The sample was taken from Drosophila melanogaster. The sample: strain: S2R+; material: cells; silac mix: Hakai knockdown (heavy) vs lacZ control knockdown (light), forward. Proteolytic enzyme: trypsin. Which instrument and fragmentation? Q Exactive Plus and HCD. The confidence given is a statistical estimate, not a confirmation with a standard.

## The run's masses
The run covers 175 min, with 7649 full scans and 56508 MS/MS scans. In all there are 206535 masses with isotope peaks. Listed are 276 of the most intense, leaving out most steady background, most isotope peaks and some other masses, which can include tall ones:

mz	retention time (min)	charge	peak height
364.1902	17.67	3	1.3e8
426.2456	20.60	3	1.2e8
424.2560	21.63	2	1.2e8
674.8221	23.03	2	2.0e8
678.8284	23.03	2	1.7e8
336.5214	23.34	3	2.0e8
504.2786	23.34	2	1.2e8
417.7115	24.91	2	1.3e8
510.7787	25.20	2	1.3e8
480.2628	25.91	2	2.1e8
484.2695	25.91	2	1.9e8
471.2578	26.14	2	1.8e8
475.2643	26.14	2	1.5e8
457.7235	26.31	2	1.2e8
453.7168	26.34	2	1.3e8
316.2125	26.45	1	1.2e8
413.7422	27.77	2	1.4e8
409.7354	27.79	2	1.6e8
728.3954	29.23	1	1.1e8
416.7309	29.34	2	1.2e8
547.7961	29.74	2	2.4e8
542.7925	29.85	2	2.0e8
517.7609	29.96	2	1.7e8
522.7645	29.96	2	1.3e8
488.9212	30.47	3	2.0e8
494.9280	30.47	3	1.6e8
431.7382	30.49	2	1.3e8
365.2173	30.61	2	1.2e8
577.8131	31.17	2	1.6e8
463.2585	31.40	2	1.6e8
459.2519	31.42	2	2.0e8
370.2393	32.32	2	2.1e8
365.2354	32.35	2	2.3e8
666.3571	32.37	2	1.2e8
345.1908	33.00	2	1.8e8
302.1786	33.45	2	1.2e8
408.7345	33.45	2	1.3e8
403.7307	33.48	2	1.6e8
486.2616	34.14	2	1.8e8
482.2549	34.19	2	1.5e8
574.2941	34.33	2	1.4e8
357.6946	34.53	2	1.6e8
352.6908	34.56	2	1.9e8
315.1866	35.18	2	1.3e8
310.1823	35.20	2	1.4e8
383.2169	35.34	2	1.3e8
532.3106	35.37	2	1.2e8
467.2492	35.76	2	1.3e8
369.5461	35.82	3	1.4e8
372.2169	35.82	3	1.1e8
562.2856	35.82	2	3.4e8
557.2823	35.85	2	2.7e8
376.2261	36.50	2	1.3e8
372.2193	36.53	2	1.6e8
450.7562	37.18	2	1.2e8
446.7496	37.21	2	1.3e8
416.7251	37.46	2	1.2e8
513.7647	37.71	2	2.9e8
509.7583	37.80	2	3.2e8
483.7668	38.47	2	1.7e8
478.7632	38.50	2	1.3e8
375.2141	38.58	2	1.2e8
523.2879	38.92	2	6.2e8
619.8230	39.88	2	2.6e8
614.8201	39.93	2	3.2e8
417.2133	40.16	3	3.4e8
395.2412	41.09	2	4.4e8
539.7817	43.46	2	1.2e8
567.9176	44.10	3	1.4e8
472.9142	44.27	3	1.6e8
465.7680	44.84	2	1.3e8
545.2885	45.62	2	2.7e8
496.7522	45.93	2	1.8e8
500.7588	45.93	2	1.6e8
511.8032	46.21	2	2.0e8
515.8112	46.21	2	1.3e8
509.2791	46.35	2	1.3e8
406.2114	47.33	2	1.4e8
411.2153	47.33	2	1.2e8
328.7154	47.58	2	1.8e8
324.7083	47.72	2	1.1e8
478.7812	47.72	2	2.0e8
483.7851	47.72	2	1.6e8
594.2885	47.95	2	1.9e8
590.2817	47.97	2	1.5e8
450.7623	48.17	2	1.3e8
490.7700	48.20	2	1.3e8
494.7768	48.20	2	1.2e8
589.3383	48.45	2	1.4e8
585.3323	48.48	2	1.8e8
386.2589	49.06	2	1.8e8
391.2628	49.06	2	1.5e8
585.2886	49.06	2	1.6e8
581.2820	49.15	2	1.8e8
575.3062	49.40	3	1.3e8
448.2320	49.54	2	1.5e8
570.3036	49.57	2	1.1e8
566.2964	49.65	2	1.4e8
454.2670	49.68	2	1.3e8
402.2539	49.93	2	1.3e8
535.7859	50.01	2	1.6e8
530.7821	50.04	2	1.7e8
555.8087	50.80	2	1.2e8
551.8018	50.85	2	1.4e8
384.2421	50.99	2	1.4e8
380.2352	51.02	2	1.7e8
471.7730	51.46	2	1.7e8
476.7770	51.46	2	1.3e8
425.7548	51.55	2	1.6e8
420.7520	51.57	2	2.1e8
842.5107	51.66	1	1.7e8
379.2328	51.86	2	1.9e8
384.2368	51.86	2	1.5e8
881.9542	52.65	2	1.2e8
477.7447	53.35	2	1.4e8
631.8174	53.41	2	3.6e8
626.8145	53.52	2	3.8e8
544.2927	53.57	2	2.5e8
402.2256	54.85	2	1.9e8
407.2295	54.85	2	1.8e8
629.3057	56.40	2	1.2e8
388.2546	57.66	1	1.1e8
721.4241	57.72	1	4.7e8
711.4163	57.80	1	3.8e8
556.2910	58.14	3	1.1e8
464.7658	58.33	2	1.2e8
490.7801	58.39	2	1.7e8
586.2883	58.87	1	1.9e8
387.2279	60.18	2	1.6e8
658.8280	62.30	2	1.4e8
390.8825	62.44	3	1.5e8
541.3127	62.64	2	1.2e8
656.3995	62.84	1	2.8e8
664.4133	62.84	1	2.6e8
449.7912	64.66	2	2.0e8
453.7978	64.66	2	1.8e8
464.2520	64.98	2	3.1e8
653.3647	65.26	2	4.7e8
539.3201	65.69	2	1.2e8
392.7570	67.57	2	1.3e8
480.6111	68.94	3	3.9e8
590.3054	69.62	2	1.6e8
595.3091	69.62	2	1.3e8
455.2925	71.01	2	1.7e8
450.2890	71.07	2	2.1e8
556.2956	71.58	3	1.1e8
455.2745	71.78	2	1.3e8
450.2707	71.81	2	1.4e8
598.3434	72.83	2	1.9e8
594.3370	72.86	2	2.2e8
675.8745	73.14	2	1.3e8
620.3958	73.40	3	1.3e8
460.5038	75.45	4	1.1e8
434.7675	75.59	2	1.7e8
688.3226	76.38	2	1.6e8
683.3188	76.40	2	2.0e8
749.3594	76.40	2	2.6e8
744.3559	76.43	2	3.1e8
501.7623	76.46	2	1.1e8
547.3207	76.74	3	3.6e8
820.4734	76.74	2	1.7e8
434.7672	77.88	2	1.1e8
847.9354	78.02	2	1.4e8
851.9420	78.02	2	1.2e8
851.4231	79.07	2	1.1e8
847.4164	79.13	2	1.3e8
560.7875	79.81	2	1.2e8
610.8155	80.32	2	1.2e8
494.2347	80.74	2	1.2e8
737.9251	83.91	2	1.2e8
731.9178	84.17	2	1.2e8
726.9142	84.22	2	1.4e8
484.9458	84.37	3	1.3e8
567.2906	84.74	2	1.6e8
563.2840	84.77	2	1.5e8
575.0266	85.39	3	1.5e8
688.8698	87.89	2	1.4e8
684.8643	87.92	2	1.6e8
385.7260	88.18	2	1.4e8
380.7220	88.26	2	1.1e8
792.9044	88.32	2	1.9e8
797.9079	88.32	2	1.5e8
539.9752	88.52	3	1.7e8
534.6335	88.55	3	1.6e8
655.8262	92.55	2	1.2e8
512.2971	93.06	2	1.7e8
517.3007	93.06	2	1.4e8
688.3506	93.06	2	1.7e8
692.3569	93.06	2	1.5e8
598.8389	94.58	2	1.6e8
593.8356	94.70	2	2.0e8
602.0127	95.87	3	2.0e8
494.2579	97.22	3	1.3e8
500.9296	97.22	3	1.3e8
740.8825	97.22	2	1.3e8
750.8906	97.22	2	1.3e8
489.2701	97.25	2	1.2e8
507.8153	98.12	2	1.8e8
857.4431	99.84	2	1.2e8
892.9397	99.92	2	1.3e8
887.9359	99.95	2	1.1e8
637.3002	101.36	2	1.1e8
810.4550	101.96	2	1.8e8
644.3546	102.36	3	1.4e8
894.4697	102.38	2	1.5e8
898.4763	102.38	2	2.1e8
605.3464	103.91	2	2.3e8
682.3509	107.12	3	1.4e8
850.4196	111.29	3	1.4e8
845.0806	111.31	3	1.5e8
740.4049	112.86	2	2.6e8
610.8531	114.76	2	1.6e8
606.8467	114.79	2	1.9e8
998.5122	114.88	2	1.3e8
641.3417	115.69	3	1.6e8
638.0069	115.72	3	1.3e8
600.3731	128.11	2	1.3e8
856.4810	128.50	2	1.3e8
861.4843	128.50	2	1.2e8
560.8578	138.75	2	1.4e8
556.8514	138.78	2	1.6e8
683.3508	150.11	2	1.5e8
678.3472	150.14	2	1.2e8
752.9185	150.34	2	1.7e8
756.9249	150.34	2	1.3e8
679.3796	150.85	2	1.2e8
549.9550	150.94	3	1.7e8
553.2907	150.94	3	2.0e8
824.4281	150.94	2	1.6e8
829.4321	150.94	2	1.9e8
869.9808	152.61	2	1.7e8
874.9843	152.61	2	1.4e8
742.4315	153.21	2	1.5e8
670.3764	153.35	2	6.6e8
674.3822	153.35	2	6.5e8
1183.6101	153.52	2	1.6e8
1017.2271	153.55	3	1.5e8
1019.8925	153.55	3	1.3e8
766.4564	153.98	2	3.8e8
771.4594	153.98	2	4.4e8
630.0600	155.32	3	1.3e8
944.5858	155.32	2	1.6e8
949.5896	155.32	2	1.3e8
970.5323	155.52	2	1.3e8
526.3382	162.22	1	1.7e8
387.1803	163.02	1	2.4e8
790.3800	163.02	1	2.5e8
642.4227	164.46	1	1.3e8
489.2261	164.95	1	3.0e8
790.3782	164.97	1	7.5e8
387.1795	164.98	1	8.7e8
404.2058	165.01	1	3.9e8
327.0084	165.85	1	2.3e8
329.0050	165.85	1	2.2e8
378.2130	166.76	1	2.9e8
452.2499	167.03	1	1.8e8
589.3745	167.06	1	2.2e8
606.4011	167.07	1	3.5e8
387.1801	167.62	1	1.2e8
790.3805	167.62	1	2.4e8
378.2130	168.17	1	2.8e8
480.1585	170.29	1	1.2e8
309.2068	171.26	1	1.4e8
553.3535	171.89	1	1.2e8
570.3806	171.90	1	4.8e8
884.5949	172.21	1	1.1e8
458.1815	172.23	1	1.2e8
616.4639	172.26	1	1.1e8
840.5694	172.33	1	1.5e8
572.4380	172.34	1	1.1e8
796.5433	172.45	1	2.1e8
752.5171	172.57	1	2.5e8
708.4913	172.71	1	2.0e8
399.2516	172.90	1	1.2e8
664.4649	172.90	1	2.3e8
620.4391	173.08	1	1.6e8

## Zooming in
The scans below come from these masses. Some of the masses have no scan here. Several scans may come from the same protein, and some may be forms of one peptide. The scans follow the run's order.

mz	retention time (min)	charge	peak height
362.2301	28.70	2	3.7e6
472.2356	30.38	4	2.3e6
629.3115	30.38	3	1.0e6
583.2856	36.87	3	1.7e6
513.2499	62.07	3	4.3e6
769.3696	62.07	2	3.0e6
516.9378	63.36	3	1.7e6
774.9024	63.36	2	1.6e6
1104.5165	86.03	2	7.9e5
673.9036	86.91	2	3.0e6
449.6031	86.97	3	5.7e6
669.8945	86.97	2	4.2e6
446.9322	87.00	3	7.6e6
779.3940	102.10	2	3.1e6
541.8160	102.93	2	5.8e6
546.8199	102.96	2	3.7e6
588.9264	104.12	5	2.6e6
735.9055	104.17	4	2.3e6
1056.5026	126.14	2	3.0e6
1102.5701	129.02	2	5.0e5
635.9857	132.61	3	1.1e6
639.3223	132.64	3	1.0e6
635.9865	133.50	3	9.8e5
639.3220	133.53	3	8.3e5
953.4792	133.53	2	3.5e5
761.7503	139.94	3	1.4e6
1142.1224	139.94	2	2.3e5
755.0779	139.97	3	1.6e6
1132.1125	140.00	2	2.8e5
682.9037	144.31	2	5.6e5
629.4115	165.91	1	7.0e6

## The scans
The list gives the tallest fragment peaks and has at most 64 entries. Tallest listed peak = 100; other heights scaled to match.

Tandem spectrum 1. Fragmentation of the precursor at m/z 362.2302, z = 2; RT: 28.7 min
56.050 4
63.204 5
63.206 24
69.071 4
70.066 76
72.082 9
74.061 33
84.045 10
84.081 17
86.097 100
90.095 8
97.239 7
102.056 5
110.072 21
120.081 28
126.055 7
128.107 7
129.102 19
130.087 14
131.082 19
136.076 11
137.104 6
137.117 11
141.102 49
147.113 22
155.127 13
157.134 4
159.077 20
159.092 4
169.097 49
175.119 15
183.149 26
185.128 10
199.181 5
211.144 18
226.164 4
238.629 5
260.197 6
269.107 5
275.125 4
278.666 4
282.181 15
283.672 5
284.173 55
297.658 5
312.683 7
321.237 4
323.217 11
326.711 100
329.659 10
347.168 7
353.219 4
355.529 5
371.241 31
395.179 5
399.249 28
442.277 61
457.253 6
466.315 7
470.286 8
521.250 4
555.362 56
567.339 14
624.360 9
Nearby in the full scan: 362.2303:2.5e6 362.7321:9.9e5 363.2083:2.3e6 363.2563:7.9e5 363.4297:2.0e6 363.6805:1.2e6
Peptide call: APIAPVR
Estimated confidence: high, 95%
Fragment ions: immonium P (70.066), immonium V (72.082), immonium L/I (86.097), a2 (141.102), int IA-CO (157.134), b2 (169.097), y1 (175.119), int PI-CO (183.149), int IA (185.128), int PI (211.144), b3 (282.181), y6++ (326.711), b4 (353.219), y3 (371.241), y4 (442.277), y5 (555.362)

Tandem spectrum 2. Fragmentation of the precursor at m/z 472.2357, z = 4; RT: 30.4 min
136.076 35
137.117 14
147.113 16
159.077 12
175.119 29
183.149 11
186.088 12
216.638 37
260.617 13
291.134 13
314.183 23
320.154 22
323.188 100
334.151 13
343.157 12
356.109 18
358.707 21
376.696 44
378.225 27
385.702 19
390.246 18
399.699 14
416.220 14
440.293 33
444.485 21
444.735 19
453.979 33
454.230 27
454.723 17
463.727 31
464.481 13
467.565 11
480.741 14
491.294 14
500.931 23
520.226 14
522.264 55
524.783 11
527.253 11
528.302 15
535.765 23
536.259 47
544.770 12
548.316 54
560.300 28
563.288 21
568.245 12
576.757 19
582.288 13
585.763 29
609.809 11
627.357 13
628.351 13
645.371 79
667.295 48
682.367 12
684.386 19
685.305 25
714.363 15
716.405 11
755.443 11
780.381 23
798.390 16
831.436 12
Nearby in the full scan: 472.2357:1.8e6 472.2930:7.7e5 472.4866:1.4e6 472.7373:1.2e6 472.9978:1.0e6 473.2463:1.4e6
Peptide call: EHRDFIQEDAPGTSKR
Estimated confidence: very high, 99%
Fragment ions: int GT (159.077), y1 (175.119), b4-H2O++ (260.617), y6-H2O++ (314.183), y6++ (323.188), b5-H2O++ (334.151), b5++ (343.157), y7++ (358.707), y3 (390.246), b6++ (399.699), y8++ (416.220), b7-H2O++ (454.723), b7++ (463.727), y9++ (480.741), y4 (491.294), b4-H2O (520.226), y10-H2O++ (535.765), y10-NH3++ (536.259), y10++ (544.770), y5 (548.316), b9-H2O++ (576.757), b9++ (585.763), y6-H2O (627.357), y6 (645.371), b5-H2O (667.295), b5 (685.305), y7 (716.405), b6-H2O (780.381), b6 (798.390), y8 (831.436)

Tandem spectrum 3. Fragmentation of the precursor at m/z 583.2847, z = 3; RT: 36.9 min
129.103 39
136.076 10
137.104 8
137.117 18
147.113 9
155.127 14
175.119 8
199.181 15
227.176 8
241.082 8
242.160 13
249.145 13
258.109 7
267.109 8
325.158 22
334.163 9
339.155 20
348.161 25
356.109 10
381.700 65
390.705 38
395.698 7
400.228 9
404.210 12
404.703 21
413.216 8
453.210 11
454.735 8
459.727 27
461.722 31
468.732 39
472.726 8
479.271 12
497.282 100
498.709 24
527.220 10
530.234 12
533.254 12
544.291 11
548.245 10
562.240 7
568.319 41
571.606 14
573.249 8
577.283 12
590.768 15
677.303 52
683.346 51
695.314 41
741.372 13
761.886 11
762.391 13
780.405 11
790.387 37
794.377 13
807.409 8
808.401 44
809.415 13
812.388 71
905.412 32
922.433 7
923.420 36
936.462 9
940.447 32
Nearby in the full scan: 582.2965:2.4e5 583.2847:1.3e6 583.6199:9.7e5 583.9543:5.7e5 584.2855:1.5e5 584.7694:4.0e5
Peptide call: EHR[Label:13C(6)15N(4)]DFIQEDAPGTSK[Label:13C(6)15N(2)]
Estimated confidence: very high, 99%
Fragment ions: y1-H2O (137.117), y1 (155.127), y2 (242.160), y5++ (249.145), int QE (258.109), b2 (267.109), b5-H2O++ (339.155), b5++ (348.161), b6-H2O++ (395.698), y4 (400.228), b6++ (404.703), b7-H2O++ (459.727), y9-H2O++ (461.722), b7++ (468.732), y5-H2O (479.271), y5 (497.282), b4-H2O (530.234), b8++ (533.254), b4 (548.245), y6 (568.319), precursor-H2O+++ (577.283), b9++ (590.768), b5-H2O (677.303), y7 (683.346), b5 (695.314), y13++ (741.372), a6 (780.405), b6-H2O (790.387), y8-H2O (794.377), b6 (808.401), y8 (812.388), y9-H2O (922.433), y9-NH3 (923.420), b7 (936.462), y9 (940.447)

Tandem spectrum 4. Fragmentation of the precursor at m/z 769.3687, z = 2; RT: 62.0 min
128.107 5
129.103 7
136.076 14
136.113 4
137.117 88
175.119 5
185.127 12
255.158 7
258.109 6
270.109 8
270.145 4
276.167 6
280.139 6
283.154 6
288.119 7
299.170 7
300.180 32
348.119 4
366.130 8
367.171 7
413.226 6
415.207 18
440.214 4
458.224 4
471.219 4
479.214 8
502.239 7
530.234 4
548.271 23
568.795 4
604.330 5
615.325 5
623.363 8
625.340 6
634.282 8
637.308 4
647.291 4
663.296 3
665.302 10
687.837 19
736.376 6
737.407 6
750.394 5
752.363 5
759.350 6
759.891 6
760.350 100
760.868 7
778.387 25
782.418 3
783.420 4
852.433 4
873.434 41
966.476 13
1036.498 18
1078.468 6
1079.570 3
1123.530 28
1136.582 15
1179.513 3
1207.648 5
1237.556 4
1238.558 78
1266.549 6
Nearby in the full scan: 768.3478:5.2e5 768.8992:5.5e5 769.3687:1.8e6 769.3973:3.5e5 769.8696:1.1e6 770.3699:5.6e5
Peptide call: YK[Label:13C(6)15N(2)]DSYLPDAYER[Label:13C(6)15N(4)]
Estimated confidence: very high, 99%
Fragment ions: immonium Y (136.076), y1 (185.127), b2-NH3 (283.154), b2 (300.180), int DSY-H2O (348.119), int DSY (366.130), b3 (415.207), int DSYL (479.214), b4 (502.239), y4 (548.271), a5 (637.308), b5-H2O (647.291), y5 (663.296), b5 (665.302), y11++ (687.837), a6 (750.394), y6 (760.350), b6 (778.387), y7 (873.434), y8 (1036.498), y9 (1123.530), y10 (1238.558)

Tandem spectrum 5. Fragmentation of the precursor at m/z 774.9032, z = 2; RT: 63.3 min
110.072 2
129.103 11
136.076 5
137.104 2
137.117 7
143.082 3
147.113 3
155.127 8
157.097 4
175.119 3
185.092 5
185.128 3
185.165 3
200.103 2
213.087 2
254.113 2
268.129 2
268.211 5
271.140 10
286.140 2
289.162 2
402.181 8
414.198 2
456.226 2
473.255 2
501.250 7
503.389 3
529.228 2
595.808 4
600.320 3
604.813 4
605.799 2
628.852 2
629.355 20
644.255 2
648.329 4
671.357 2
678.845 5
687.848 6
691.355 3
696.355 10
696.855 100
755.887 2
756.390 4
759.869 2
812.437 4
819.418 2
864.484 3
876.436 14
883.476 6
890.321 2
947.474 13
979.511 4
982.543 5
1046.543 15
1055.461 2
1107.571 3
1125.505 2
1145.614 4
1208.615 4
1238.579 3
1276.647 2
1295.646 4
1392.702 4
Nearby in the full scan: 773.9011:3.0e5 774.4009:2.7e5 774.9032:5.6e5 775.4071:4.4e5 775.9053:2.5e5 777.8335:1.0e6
Peptide call: AAQMVVAGQAM[Oxidation]ALNR picked at isotope +2
Estimated confidence: very high, 99%
Fragment ions: b2 (143.082), y1 (175.119), b3-NH3 (254.113), b3 (271.140), y2 (289.162), b4 (402.181), a5 (473.255), b5 (501.250), b6 (600.320), b7 (671.357), y6 (691.355), y8-CH4SO (812.437), y7 (819.418), y8 (876.436), y9-CH4SO (883.476), y9 (947.474), y10-CH4SO (982.543), y10 (1046.543), y11 (1145.614), y12 (1276.647)

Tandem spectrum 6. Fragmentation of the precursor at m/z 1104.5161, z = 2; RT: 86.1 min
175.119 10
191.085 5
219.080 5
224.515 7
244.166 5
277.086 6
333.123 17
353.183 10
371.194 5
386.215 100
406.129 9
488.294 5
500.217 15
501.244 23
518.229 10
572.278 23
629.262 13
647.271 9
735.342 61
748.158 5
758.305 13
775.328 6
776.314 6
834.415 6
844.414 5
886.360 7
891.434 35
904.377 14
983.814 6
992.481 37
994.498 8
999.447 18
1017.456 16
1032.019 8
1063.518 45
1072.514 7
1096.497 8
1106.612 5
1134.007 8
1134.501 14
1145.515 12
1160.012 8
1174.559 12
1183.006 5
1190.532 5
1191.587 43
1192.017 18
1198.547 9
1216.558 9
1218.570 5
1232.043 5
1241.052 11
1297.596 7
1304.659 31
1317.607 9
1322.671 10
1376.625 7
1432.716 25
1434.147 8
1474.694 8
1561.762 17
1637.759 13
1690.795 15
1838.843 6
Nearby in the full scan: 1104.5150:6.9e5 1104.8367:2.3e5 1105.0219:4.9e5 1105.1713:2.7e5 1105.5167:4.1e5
Peptide call: EGALM[Oxidation]EEQLQATGVYADPNR
Estimated confidence: very high, 99%
Fragment ions: y1 (175.119), int M[Oxidation]E (277.086), b4-H2O (353.183), b4 (371.194), y3 (386.215), int M[Oxidation]EE (406.129), b5-H2O (500.217), y4 (501.244), b5 (518.229), y5 (572.278), b6-H2O (629.262), b6 (647.271), y6 (735.342), b7-H2O (758.305), b7 (776.314), y7 (834.415), b8-H2O (886.360), y8 (891.434), b8 (904.377), y9 (992.481), b9-H2O (999.447), b9 (1017.456), y10 (1063.518), precursor-CH4SO++ (1072.514), b10 (1145.515), y11-NH3 (1174.559), y11 (1191.587), b11-H2O (1198.547), b11 (1216.558), y12 (1304.659), b12 (1317.607), y13 (1432.716), y14 (1561.762), y15 (1690.795)

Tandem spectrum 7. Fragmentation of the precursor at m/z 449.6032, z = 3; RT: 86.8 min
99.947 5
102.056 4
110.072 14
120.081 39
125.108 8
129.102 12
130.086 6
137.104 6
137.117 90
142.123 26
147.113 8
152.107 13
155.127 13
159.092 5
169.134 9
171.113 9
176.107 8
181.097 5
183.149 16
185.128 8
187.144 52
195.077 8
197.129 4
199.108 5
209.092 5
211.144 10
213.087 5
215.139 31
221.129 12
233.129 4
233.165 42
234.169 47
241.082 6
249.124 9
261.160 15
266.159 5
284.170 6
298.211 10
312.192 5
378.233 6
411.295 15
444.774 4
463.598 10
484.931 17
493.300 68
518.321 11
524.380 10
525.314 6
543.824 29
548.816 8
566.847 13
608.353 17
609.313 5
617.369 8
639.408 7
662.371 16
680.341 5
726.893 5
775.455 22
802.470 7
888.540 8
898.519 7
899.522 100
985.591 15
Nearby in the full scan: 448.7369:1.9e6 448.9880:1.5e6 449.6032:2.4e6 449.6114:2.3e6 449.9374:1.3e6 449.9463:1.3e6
Peptide call: IFTPILHQIEK[Label:13C(6)15N(2)]
Estimated confidence: very high, 99%
Fragment ions: immonium E (102.056), immonium H (110.072), immonium F (120.081), y1-H2O (137.117), y1 (155.127), a2 (233.165), b2 (261.160), y2-H2O (266.159), y2 (284.170), int TPI (312.192), y7++ (444.774), y8++ (493.300), y4 (525.314), y9++ (543.824), y10-H2O++ (608.353), y5 (662.371), y6 (775.455), y7 (888.540), y8 (985.591)

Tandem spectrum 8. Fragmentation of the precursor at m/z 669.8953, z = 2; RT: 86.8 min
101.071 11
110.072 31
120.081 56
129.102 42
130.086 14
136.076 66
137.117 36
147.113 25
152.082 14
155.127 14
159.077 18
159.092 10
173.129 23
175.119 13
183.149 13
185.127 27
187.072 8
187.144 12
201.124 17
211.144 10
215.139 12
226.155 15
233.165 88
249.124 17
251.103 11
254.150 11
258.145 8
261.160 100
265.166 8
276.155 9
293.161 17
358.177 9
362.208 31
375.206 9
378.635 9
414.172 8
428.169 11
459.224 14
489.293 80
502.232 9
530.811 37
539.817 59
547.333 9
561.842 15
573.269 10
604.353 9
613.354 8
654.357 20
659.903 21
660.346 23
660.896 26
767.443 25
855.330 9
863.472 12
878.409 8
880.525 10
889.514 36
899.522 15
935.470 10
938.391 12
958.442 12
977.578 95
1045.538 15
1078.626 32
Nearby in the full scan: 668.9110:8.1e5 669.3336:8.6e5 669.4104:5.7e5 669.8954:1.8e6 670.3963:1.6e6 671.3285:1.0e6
Against scan 7, the neutral mass is about 8.01 Da lighter. Shared peaks include scan 7's b2. Moved by the same mass: scan 7's y1 to 147.113, y2 to 276.155, y5 to 654.357, y6 to 767.443, y7 to 880.525.
Peptide call: IFTPILHQIEK
Estimated confidence: very high, 99%
Fragment ions: immonium Q (101.071), immonium H (110.072), immonium F (120.081), y1-H2O (129.102), y1-NH3 (130.086), y1 (147.113), int PI-CO (183.149), int PI (211.144), a2 (233.165), int FT (249.124), y2-H2O (258.145), b2 (261.160), y2 (276.155), b3 (362.208), y8++ (489.293), y9-H2O++ (530.811), y9++ (539.817), y10++ (613.354), y5 (654.357), y6 (767.443), y7 (880.525), y8 (977.578), y9 (1078.626)

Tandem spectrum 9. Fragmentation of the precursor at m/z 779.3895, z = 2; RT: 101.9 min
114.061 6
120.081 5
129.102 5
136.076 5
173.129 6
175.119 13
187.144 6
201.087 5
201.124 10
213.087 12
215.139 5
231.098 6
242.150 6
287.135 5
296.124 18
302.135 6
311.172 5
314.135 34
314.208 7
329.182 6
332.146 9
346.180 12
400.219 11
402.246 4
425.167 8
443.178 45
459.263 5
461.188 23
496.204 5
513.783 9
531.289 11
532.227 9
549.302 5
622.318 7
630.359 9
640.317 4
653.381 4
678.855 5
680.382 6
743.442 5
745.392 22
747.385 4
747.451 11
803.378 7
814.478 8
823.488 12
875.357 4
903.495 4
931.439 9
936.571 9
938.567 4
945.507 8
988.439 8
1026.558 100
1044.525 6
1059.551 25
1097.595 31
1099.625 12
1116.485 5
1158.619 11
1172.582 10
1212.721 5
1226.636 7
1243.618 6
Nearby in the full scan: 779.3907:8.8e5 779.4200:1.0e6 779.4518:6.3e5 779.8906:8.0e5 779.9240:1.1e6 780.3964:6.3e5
Peptide call: [Acetyl]-STTEAPDALVEQVR
Estimated confidence: high, 90%
Fragment ions: y1 (175.119), int EA (201.087), b2-H2O (213.087), b2 (231.098), int TEA (302.135), b3-H2O (314.135), b3 (332.146), y3 (402.246), b4-H2O (443.178), b4 (461.188), y9++ (513.783), y4 (531.289), b5 (532.227), y10++ (549.302), y5 (630.359), y6 (743.442), y7 (814.478), y9 (1026.558), y10 (1097.595), y11 (1226.636)
Probable co-eluting peptide: SILAGALQYAQEHR (2+), giving b2 (201.124), b3 (314.208), y5 (640.317), y6 (803.378), y7 (931.439), y8 (1044.525), y10 (1172.582), y11 (1243.618)

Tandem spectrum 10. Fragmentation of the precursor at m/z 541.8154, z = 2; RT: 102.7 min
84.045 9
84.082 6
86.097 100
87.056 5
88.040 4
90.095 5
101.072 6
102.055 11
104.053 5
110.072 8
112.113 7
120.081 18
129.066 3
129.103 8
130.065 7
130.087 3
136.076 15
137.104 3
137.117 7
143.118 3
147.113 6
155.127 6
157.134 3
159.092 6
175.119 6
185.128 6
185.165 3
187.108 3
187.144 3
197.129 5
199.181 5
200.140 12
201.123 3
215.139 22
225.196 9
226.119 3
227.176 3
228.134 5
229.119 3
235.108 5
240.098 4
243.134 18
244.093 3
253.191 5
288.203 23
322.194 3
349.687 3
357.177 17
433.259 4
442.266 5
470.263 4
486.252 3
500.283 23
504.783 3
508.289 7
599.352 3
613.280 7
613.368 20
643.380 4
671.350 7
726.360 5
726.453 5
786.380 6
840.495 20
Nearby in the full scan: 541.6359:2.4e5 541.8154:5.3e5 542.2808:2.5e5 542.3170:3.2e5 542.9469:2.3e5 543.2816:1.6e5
Peptide call: LENILPDLR
Estimated confidence: very high, 99%
Fragment ions: immonium E-H2O (84.045), immonium L/I (86.097), immonium N (87.056), immonium D (88.040), immonium E (102.055), y1 (175.119), int IL-CO (199.181), int NI-CO (200.140), int DL-CO (201.123), a2 (215.139), int IL (227.176), int NI (228.134), int DL (229.119), b2 (243.134), int EN (244.093), y2 (288.203), b3 (357.177), a4 (442.266), b4 (470.263), y4 (500.283), y5 (613.368), y6 (726.453), y7 (840.495)

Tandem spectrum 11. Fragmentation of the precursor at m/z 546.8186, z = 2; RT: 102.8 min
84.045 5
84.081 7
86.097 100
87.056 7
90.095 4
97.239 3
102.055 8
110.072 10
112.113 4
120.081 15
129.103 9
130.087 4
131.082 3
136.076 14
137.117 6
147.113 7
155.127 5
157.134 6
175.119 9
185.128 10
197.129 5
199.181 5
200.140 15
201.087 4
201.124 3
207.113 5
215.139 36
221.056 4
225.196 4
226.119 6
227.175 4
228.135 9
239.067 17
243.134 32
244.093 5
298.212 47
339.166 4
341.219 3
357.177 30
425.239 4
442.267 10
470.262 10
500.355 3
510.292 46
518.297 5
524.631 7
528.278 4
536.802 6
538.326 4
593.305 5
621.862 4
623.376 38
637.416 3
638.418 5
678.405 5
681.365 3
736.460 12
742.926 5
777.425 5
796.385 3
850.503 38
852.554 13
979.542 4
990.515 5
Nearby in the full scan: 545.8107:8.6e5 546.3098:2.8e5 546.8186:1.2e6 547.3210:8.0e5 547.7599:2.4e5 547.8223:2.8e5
Relative to scan 10, this peptide measures about 10.01 Da heavier. The peaks in common include that scan's b2, b3 and b4. Moved by the same mass: scan 10's y1 to 185.128, y2 to 298.212, y4 to 510.292, y5 to 623.376, y6 to 736.460.
Peptide call: LENILPDLR[Label:13C(6)15N(4)]
Estimated confidence: very high, 99%
Fragment ions: immonium E-H2O (84.045), immonium L/I (86.097), immonium N (87.056), immonium E (102.055), y1 (185.128), int IL-CO (199.181), int NI-CO (200.140), a2 (215.139), int IL (227.175), int NI (228.135), b2 (243.134), int EN (244.093), y2 (298.212), b3-H2O (339.166), int NIL (341.219), b3 (357.177), a4 (442.267), b4 (470.262), y4 (510.292), y5 (623.376), y6 (736.460), y7 (850.503), y8 (979.542)

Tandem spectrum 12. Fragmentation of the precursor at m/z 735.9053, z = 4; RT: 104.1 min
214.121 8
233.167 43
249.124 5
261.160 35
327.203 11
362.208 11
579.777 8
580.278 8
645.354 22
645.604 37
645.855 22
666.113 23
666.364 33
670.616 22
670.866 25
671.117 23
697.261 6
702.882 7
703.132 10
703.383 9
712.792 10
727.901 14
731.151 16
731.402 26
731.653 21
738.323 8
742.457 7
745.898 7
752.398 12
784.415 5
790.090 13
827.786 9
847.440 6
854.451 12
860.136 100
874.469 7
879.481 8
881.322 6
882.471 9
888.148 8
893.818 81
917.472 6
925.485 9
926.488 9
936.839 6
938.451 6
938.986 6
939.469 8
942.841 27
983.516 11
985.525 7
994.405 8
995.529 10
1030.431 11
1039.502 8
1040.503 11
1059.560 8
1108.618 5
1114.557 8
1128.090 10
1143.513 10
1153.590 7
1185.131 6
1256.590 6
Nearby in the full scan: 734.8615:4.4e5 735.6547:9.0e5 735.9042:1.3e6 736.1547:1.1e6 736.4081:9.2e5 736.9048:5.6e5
Peptide call: IFTPILHQIEKEHIRPITYQYGSR picked at isotope +1
Estimated confidence: high, 90%
Fragment ions: a2 (233.167), int FT (249.124), b2 (261.160), b3 (362.208), y21++++ (645.354), y21++++ iso1 (645.604), y21++++ iso2 (645.855), y22++++ (670.616), y22++++ iso1 (670.866), y22++++ iso2 (671.117), precursor-H2O++++ (731.151), precursor-NH3++++ (731.402), precursor-NH3++++ iso1 (731.653), y12++ (745.898), y18+++ (752.398), y19+++ (790.090), y20+++ (827.786), y21+++ (860.136), y14++ (874.469), y22+++ (893.818), y15++ (938.986), y23+++ (942.841), y16++ (995.529), y17++ (1059.560), y18++ (1128.090)

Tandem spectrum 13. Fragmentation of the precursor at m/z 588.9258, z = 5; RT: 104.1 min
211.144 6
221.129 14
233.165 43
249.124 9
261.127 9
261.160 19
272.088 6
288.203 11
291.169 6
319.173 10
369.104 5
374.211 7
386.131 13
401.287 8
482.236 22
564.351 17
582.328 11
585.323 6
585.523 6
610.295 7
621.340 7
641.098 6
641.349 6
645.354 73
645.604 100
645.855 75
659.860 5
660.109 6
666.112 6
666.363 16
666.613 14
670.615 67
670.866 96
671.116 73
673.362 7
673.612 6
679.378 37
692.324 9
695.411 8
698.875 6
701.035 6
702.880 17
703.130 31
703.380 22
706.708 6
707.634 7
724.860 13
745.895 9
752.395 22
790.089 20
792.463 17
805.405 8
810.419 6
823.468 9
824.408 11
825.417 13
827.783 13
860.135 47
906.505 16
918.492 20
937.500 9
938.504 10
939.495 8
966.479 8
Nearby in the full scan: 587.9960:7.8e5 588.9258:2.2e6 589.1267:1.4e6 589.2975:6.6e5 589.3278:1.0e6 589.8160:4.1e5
Peptide call: IFTPILHQIEKEHIRPITYQYGSR picked at isotope +1
Estimated confidence: high, 90%
Fragment ions: a2 (233.165), b2 (261.160), y3 (319.173), y4 (482.236), precursor-NH3^5 (585.323), precursor-NH3^5 iso1 (585.523), y5 (610.295), y17+++ (706.708), y12++ (745.895), y18+++ (752.395), y19+++ (790.089), y13++ (810.419), y20+++ (827.783), y21+++ (860.135)

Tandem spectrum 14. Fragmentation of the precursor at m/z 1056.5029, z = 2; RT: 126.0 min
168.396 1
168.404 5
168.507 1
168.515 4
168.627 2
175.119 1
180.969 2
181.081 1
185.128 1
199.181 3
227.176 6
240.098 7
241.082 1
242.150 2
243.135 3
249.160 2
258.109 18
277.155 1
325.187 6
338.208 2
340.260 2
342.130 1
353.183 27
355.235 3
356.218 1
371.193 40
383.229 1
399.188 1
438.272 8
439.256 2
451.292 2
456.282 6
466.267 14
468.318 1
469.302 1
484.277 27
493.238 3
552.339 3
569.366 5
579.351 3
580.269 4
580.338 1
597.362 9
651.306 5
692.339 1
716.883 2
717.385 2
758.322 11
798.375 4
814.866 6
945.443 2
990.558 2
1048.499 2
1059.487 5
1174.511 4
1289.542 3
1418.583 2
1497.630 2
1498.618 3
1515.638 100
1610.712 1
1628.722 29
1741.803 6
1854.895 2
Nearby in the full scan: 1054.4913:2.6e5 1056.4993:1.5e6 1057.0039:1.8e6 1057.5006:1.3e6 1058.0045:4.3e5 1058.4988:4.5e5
Peptide call: EQLILPEDDNFFASGSSSR
Estimated confidence: very high, 99%
Fragment ions: y1 (175.119), int LI-CO (199.181), int LI (227.176), b2-H2O (240.098), b2-NH3 (241.082), int QL (242.150), b2 (258.109), int LIL (340.260), int PED (342.130), b3-H2O (353.183), int QLI (355.235), b3 (371.193), a4 (456.282), b4-H2O (466.267), int QLIL (468.318), b4 (484.277), y5 (493.238), a5 (569.366), b5-H2O (579.351), y6 (580.269), b5-NH3 (580.338), b5 (597.362), y7 (651.306), y14++ (758.322), y8 (798.375), y15++ (814.866), y9 (945.443), y10 (1059.487), y11 (1174.511), y12 (1289.542), y13 (1418.583), y14-H2O (1497.630), y14-NH3 (1498.618), y14 (1515.638), y15-H2O (1610.712), y15 (1628.722), y16 (1741.803), y17 (1854.895)

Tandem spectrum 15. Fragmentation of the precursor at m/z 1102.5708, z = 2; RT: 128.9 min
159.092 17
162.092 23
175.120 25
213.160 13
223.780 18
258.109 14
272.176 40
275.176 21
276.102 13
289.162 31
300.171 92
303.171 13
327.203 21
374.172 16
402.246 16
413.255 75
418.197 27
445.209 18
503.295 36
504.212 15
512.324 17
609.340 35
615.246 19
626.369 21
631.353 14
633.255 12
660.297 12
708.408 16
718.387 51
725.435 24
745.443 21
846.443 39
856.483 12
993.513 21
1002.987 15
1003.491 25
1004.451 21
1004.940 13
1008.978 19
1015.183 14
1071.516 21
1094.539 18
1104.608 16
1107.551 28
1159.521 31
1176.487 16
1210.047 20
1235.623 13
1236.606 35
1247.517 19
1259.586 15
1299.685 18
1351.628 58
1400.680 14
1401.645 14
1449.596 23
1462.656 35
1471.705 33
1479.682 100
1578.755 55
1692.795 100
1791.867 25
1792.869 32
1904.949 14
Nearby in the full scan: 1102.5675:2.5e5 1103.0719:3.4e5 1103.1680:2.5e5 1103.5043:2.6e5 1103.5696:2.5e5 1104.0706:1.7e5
Peptide call: WLLVNVQDENFQSQTLNR
Estimated confidence: high, 90%
Fragment ions: immonium W (159.092), y1 (175.120), int LV (213.160), a2 (272.176), y2 (289.162), b2 (300.171), int LVN (327.203), y3 (402.246), b3 (413.255), y4 (503.295), b4 (512.324), b5-NH3 (609.340), b5 (626.369), y5 (631.353), b6-NH3 (708.408), y6 (718.387), b6 (725.435), y7 (846.443), y8 (993.513), y9 (1107.551), y10 (1236.606), y11 (1351.628), y12-NH3 (1462.656), y12 (1479.682), y13 (1578.755), y14 (1692.795), y15 (1791.867), y15 iso1 (1792.869), y16 (1904.949)

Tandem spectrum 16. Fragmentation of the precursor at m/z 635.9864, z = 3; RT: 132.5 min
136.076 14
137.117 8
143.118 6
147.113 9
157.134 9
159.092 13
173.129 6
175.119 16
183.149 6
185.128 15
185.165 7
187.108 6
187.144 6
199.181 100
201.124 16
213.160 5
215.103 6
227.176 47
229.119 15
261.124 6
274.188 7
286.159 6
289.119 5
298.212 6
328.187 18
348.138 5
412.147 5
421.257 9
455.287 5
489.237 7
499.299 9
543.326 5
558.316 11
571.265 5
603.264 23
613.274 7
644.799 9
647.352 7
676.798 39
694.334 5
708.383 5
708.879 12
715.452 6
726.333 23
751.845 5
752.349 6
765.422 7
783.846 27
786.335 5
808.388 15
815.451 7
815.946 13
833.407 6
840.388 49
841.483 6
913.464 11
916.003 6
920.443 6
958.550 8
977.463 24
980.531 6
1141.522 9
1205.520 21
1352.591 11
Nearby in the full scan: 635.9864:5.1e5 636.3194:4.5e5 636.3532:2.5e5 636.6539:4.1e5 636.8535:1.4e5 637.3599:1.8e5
Peptide call: LILDVFC[Nethylmaleimide]GSQM[Oxidation]HFVR
Estimated confidence: very high, 99%
Fragment ions: y1 (175.119), int DV-CO (187.108), a2 (199.181), int LD-CO (201.124), int DV (215.103), b2 (227.176), int LD (229.119), y2 (274.188), int LDV (328.187), y3 (421.257), b4 (455.287), y8++ (489.237), y4 (558.316), y9-CH4SO++ (571.265), y9++ (603.264), y10-CH4SO++ (644.799), y10++ (676.798), y11-CH4SO++ (694.334), y11++ (726.333), y12-CH4SO++ (751.845), y12-CH4SO++ iso1 (752.349), y12++ (783.846), y13-CH4SO++ (808.388), y6 (833.407), y13++ (840.388), y8-CH4SO (913.464), y7 (920.443), y8 (977.463), y9-CH4SO (1141.522), y9 (1205.520), y10 (1352.591)

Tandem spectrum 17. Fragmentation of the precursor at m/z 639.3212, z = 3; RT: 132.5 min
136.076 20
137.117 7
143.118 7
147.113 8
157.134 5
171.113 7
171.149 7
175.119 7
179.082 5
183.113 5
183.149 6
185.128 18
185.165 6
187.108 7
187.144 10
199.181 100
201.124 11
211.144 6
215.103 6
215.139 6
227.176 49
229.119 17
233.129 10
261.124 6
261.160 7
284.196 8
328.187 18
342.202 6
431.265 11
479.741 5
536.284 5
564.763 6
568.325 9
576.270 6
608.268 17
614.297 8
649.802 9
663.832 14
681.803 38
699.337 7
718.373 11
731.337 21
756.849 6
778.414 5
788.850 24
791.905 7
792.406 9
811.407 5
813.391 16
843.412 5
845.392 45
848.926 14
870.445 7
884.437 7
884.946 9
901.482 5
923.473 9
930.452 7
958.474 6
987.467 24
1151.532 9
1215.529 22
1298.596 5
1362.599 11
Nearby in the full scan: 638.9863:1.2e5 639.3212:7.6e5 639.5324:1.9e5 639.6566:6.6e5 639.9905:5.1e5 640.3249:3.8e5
Relative to scan 16, the neutral mass is about 10.00 Da heavier. The peaks in common include that scan's b2. Shifted by that mass: that scan's y1 to 185.128, y2 to 284.196, y3 to 431.265, y4 to 568.325, y6 to 843.412.
Peptide call: LILDVFC[Nethylmaleimide]GSQM[Oxidation]HFVR[Label:13C(6)15N(4)]
Estimated confidence: very high, 99%
Fragment ions: y1 (185.128), int DV-CO (187.108), a2 (199.181), int LD-CO (201.124), int DV (215.103), b2 (227.176), int LD (229.119), y2 (284.196), int LDV (328.187), int ILD (342.202), y3 (431.265), y4 (568.325), y9-CH4SO++ (576.270), y9++ (608.268), y10-CH4SO++ (649.802), y10++ (681.803), y11-CH4SO++ (699.337), y11++ (731.337), y12-CH4SO++ (756.849), y12++ (788.850), y13-CH4SO++ (813.391), y6 (843.412), y13++ (845.392), y8-CH4SO (923.473), y7 (930.452), precursor++ (958.474), y8 (987.467), y9-CH4SO (1151.532), y9 (1215.529), y10-CH4SO (1298.596), y10 (1362.599)

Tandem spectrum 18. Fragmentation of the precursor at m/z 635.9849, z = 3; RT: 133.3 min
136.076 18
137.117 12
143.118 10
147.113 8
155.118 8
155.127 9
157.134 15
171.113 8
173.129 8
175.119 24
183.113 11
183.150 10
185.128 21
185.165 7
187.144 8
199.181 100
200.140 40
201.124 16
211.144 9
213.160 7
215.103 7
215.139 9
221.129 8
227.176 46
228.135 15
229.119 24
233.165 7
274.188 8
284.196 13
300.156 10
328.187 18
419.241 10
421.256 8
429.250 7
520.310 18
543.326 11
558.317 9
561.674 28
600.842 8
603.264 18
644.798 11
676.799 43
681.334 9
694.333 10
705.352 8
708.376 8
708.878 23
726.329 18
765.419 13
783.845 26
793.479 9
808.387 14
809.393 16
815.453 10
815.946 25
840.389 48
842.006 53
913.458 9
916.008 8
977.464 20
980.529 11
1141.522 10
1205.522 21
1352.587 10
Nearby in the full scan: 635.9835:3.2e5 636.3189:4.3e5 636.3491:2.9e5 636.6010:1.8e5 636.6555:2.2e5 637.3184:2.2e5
The same precursor as scan 16. Recurring here: scan 16's y8, y9, y9++, y10, y10++, y11++, y12++ and y13++.
Peptide call: LILDVFC[Nethylmaleimide]GSQM[Oxidation]HFVR
Estimated confidence: very high, 99%
Fragment ions: y1 (175.119), a2 (199.181), b2 (227.176), y2 (274.188), int LDV (328.187), y3 (421.256), y4 (558.317), y9++ (603.264), y10-CH4SO++ (644.798), y10++ (676.799), y11-CH4SO++ (694.333), y5 (705.352), y11++ (726.329), y12++ (783.845), y13-CH4SO++ (808.387), y13++ (840.389), y8 (977.464), y9-CH4SO (1141.522), y9 (1205.522), y10 (1352.587)

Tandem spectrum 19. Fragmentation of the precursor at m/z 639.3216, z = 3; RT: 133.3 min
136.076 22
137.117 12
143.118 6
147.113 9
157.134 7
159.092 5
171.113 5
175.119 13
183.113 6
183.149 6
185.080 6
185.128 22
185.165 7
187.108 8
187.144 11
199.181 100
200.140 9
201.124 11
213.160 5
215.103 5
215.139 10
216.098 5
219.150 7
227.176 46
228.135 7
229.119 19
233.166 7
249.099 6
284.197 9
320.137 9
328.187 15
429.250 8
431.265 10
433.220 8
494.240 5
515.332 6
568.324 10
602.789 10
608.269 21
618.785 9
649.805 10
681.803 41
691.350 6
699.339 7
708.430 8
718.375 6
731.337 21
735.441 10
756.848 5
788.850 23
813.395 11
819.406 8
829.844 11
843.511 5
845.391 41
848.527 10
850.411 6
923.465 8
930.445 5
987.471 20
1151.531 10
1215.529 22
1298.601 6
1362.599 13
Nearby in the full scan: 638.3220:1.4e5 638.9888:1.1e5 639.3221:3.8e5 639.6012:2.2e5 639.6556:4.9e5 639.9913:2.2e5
The same precursor as scan 17. The peaks in common include scan 17's y8, y9, y9++, y10, y10++, y11++, y12++ and y13++.
Peptide call: LILDVFC[Nethylmaleimide]GSQM[Oxidation]HFVR[Label:13C(6)15N(4)]
Estimated confidence: very high, 99%
Fragment ions: y1 (185.128), int DV-CO (187.108), a2 (199.181), int LD-CO (201.124), int DV (215.103), int SQ (216.098), b2 (227.176), int LD (229.119), y2 (284.197), int LDV (328.187), y3 (431.265), y8++ (494.240), y4 (568.324), y9++ (608.269), y10-CH4SO++ (649.805), y10++ (681.803), y11-CH4SO++ (699.339), y11++ (731.337), y12-CH4SO++ (756.848), y12++ (788.850), y13-CH4SO++ (813.395), y13++ (845.391), y7 (930.445), y8 (987.471), y9-CH4SO (1151.531), y9 (1215.529), y10-CH4SO (1298.601), y10 (1362.599)

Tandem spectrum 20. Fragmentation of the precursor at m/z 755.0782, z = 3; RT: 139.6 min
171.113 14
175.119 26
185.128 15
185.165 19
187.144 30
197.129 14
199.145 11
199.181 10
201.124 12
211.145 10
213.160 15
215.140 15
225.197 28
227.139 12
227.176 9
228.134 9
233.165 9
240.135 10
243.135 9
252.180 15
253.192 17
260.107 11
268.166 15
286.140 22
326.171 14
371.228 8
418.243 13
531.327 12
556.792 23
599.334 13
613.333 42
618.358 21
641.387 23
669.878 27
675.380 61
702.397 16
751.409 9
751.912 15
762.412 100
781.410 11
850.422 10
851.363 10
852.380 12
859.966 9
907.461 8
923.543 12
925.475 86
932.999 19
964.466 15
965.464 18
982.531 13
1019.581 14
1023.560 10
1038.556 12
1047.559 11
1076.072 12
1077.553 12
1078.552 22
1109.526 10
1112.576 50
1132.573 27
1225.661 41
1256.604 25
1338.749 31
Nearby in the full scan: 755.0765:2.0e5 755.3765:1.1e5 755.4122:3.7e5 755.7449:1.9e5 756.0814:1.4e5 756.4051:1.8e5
Peptide call: LGDLFRPPTDILYSGSLTAAR
Estimated confidence: very high, 99%
Fragment ions: b2 (171.113), y1 (175.119), int LT-CO (187.144), int LT-H2O (197.129), int IL-CO (199.181), int SL (201.124), int LT (215.140), int IL (227.176), b3 (286.140), y4 (418.243), y5 (531.327), b10++ (556.792), b11++ (613.333), y6 (618.358), b12++ (669.878), y7 (675.380), b6 (702.397), b13++ (751.409), b13++ iso1 (751.912), y8 (762.412), y15++ (781.410), y9-H2O (907.461), y9 (925.475), y17++ (932.999), y10 (1038.556), b10 (1112.576), b11 (1225.661), b12 (1338.749)

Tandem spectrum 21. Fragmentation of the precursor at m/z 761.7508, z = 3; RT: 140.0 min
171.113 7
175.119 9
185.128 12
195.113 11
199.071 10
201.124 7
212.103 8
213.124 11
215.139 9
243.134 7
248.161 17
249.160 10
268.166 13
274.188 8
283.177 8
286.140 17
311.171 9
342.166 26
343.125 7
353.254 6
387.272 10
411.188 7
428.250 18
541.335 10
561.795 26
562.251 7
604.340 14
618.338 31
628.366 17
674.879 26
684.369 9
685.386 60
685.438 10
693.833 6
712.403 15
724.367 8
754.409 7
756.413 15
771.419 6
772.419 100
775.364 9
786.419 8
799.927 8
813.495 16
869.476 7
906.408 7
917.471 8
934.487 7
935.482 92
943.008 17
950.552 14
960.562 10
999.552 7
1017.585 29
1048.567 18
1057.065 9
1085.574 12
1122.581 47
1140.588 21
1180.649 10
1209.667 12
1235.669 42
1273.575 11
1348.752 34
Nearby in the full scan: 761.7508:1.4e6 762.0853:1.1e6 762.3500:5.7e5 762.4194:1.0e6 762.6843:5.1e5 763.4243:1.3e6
Compared with scan 20, this peptide measures about 20.02 Da heavier. Recurring here: scan 20's b2 and b3. Moved by the same mass, divided by the ion's charge: that scan's y17++ to 943.008.
Peptide call: LGDLFR[Label:13C(6)15N(4)]PPTDILYSGSLTAAR[Label:13C(6)15N(4)]
Estimated confidence: very high, 99%
Fragment ions: b2 (171.113), y1 (185.128), int PP (195.113), int SL (201.124), int LT (215.139), b3 (286.140), int PPTD (411.188), y4 (428.250), y5 (541.335), b10++ (561.795), b11++ (618.338), y6 (628.366), b12++ (674.879), y7 (685.386), b6 (712.403), y8-H2O (754.409), b13++ (756.413), y8 (772.419), y15++ (786.419), b14++ (799.927), y16++ (869.476), y9-H2O (917.471), y9 (935.482), y17++ (943.008), y18++ (999.552), y10 (1048.567), y19++ (1057.065), y20++ (1085.574), b10 (1122.581), b11 (1235.669), b12 (1348.752)

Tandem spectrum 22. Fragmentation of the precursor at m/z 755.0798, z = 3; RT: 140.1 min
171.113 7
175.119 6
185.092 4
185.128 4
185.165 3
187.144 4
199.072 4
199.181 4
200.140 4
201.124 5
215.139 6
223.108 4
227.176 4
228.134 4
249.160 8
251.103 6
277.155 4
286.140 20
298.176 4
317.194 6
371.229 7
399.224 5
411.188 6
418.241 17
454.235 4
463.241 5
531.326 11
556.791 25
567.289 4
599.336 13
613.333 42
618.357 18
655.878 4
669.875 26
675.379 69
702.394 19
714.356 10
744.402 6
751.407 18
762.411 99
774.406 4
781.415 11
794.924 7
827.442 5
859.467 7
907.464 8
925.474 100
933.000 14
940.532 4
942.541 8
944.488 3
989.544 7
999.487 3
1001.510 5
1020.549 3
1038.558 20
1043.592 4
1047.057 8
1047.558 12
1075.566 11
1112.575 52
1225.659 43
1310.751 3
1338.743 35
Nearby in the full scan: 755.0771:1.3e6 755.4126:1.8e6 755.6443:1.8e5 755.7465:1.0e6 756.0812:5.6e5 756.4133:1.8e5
Same precursor as scan 20 and at about the same time. Shared peaks include that scan's y5, y6, y7, y8, y9, y10, y15++ and y17++.
Peptide call: LGDLFRPPTDILYSGSLTAAR
Estimated confidence: very high, 99%
Fragment ions: b2 (171.113), y1 (175.119), int LT-CO (187.144), int IL-CO (199.181), int SL (201.124), int LT (215.139), int YS-CO (223.108), int IL (227.176), int LY-CO (249.160), int YS (251.103), int LY (277.155), b3 (286.140), y3 (317.194), a4 (371.229), b4 (399.224), int PPTD (411.188), y4 (418.241), y9-H2O++ (454.235), y9++ (463.241), y5 (531.326), b10++ (556.791), b11++ (613.333), y6 (618.357), b12++ (669.875), y7 (675.379), b6 (702.394), y8-H2O (744.402), b13++ (751.407), y8 (762.411), y15++ (781.415), b14++ (794.924), y16++ (859.467), y9-H2O (907.464), y9 (925.474), y17++ (933.000), y18++ (989.544), y10-H2O (1020.549), y10 (1038.558), y19++ (1047.057), y19++ iso1 (1047.558), y20++ (1075.566), b10 (1112.575), b11 (1225.659), a12 (1310.751), b12 (1338.743)

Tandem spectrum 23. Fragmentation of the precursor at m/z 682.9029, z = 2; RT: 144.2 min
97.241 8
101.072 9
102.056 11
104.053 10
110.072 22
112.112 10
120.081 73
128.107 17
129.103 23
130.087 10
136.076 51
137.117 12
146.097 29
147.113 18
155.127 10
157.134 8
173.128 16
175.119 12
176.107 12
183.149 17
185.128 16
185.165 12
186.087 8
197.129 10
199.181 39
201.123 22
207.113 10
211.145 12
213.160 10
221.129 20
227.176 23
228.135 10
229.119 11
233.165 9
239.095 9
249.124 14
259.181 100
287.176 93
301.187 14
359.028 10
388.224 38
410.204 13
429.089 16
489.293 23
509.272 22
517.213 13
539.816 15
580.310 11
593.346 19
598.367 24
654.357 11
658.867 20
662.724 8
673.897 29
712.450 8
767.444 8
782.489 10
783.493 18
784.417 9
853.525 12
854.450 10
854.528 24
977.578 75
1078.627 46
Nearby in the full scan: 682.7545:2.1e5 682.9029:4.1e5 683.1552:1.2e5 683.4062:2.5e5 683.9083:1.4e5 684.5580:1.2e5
Compared with scan 8, this peptide measures about 26.02 Da heavier. Recurring here: scan 8's y1, y5, y6, y8, y8++, y9 and y9++. Shifted by that mass: scan 8's b2 to 287.176, b3 to 388.224.
Peptide call: [Delta:H(2)C(2)]-IFTPILHQIEK
Estimated confidence: high, 85%
Lower-ranked matches: something unlisted - very low, 15%
Fragment ions: immonium Q (101.072), immonium E (102.056), immonium H (110.072), a1 (112.112), immonium F (120.081), y1-H2O (129.103), y1-NH3 (130.087), y1 (147.113), int PI-CO (183.149), int IL-CO (199.181), int PI (211.145), int FT-CO (221.129), int IL (227.176), int FT (249.124), a2 (259.181), b2 (287.176), b3 (388.224), y8++ (489.293), y9++ (539.816), b5 (598.367), y5 (654.357), precursor-H2O++ (673.897), y6 (767.444), y8 (977.578), y9 (1078.627)

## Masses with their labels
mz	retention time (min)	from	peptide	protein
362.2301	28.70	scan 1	APIAPVR	UBX domain-containing protein 7 (C8VV52)
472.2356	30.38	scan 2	EHRDFIQEDAPGTSKR	UBX domain-containing protein 7 (C8VV52)
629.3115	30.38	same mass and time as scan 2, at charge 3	EHRDFIQEDAPGTSKR	UBX domain-containing protein 7 (C8VV52)
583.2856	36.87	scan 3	EHR[Label:13C(6)15N(4)]DFIQEDAPGTSK[Label:13C(6)15N(2)]	UBX domain-containing protein 7 (C8VV52)
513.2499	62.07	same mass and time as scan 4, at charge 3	YK[Label:13C(6)15N(2)]DSYLPDAYER[Label:13C(6)15N(4)]	G6pd
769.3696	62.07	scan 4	YK[Label:13C(6)15N(2)]DSYLPDAYER[Label:13C(6)15N(4)]	G6pd
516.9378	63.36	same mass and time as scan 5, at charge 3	AAQMVVAGQAM[Oxidation]ALNR picked at isotope +2	UBX domain-containing protein 7 (C8VV52)
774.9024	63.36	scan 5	AAQMVVAGQAM[Oxidation]ALNR picked at isotope +2	UBX domain-containing protein 7 (C8VV52)
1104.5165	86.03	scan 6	EGALM[Oxidation]EEQLQATGVYADPNR	UBX domain-containing protein 7 (C8VV52)
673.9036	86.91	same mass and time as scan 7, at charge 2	IFTPILHQIEK[Label:13C(6)15N(2)]	G6pd
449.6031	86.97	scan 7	IFTPILHQIEK[Label:13C(6)15N(2)]	G6pd
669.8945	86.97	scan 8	IFTPILHQIEK	G6pd
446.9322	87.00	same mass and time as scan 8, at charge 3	IFTPILHQIEK	G6pd
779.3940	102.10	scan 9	[Acetyl]-STTEAPDALVEQVR	UBX domain-containing protein 7 (C8VV52)
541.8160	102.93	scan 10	LENILPDLR	UBX domain-containing protein 7 (C8VV52)
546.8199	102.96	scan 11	LENILPDLR[Label:13C(6)15N(4)]	UBX domain-containing protein 7 (C8VV52)
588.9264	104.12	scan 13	IFTPILHQIEKEHIRPITYQYGSR picked at isotope +1	G6pd
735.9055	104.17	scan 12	IFTPILHQIEKEHIRPITYQYGSR picked at isotope +1	G6pd
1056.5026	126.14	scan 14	EQLILPEDDNFFASGSSSR	UBX domain-containing protein 7 (C8VV52)
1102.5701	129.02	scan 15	WLLVNVQDENFQSQTLNR	UBX domain-containing protein 7 (C8VV52)
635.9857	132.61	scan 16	LILDVFC[Nethylmaleimide]GSQM[Oxidation]HFVR	G6pd
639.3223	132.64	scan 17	LILDVFC[Nethylmaleimide]GSQM[Oxidation]HFVR[Label:13C(6)15N(4)]	G6pd
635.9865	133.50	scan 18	LILDVFC[Nethylmaleimide]GSQM[Oxidation]HFVR	G6pd
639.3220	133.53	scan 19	LILDVFC[Nethylmaleimide]GSQM[Oxidation]HFVR[Label:13C(6)15N(4)]	G6pd
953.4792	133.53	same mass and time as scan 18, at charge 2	LILDVFC[Nethylmaleimide]GSQM[Oxidation]HFVR	G6pd
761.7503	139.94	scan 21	LGDLFR[Label:13C(6)15N(4)]PPTDILYSGSLTAAR[Label:13C(6)15N(4)]	UBX domain-containing protein 7 (C8VV52)
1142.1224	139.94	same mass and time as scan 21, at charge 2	LGDLFR[Label:13C(6)15N(4)]PPTDILYSGSLTAAR[Label:13C(6)15N(4)]	UBX domain-containing protein 7 (C8VV52)
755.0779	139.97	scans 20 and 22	LGDLFRPPTDILYSGSLTAAR	UBX domain-containing protein 7 (C8VV52)
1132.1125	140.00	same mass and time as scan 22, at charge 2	LGDLFRPPTDILYSGSLTAAR	UBX domain-containing protein 7 (C8VV52)
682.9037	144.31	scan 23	[Delta:H(2)C(2)]-IFTPILHQIEK	G6pd
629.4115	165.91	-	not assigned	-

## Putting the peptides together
- Scans 1, 2, 3, 5, 6, 9, 10, 11, 14, 15, 20, 21 and 22: 10 peptides of UBX domain-containing protein 7 (CG8892-RC, C8VV52). These scans cover residues 2-15, 76-101, 120-139, 145-159, 172-192, 201-218, 280-288 and 293-308 of its 496 residues.
- Scans 4, 7, 8, 12, 13, 16, 17, 18, 19 and 23: 4 peptides of Glucose-6-phosphate 1-dehydrogenase (G6pd, P12646). These scans cover residues 433-459 and 469-492 of its 524 residues.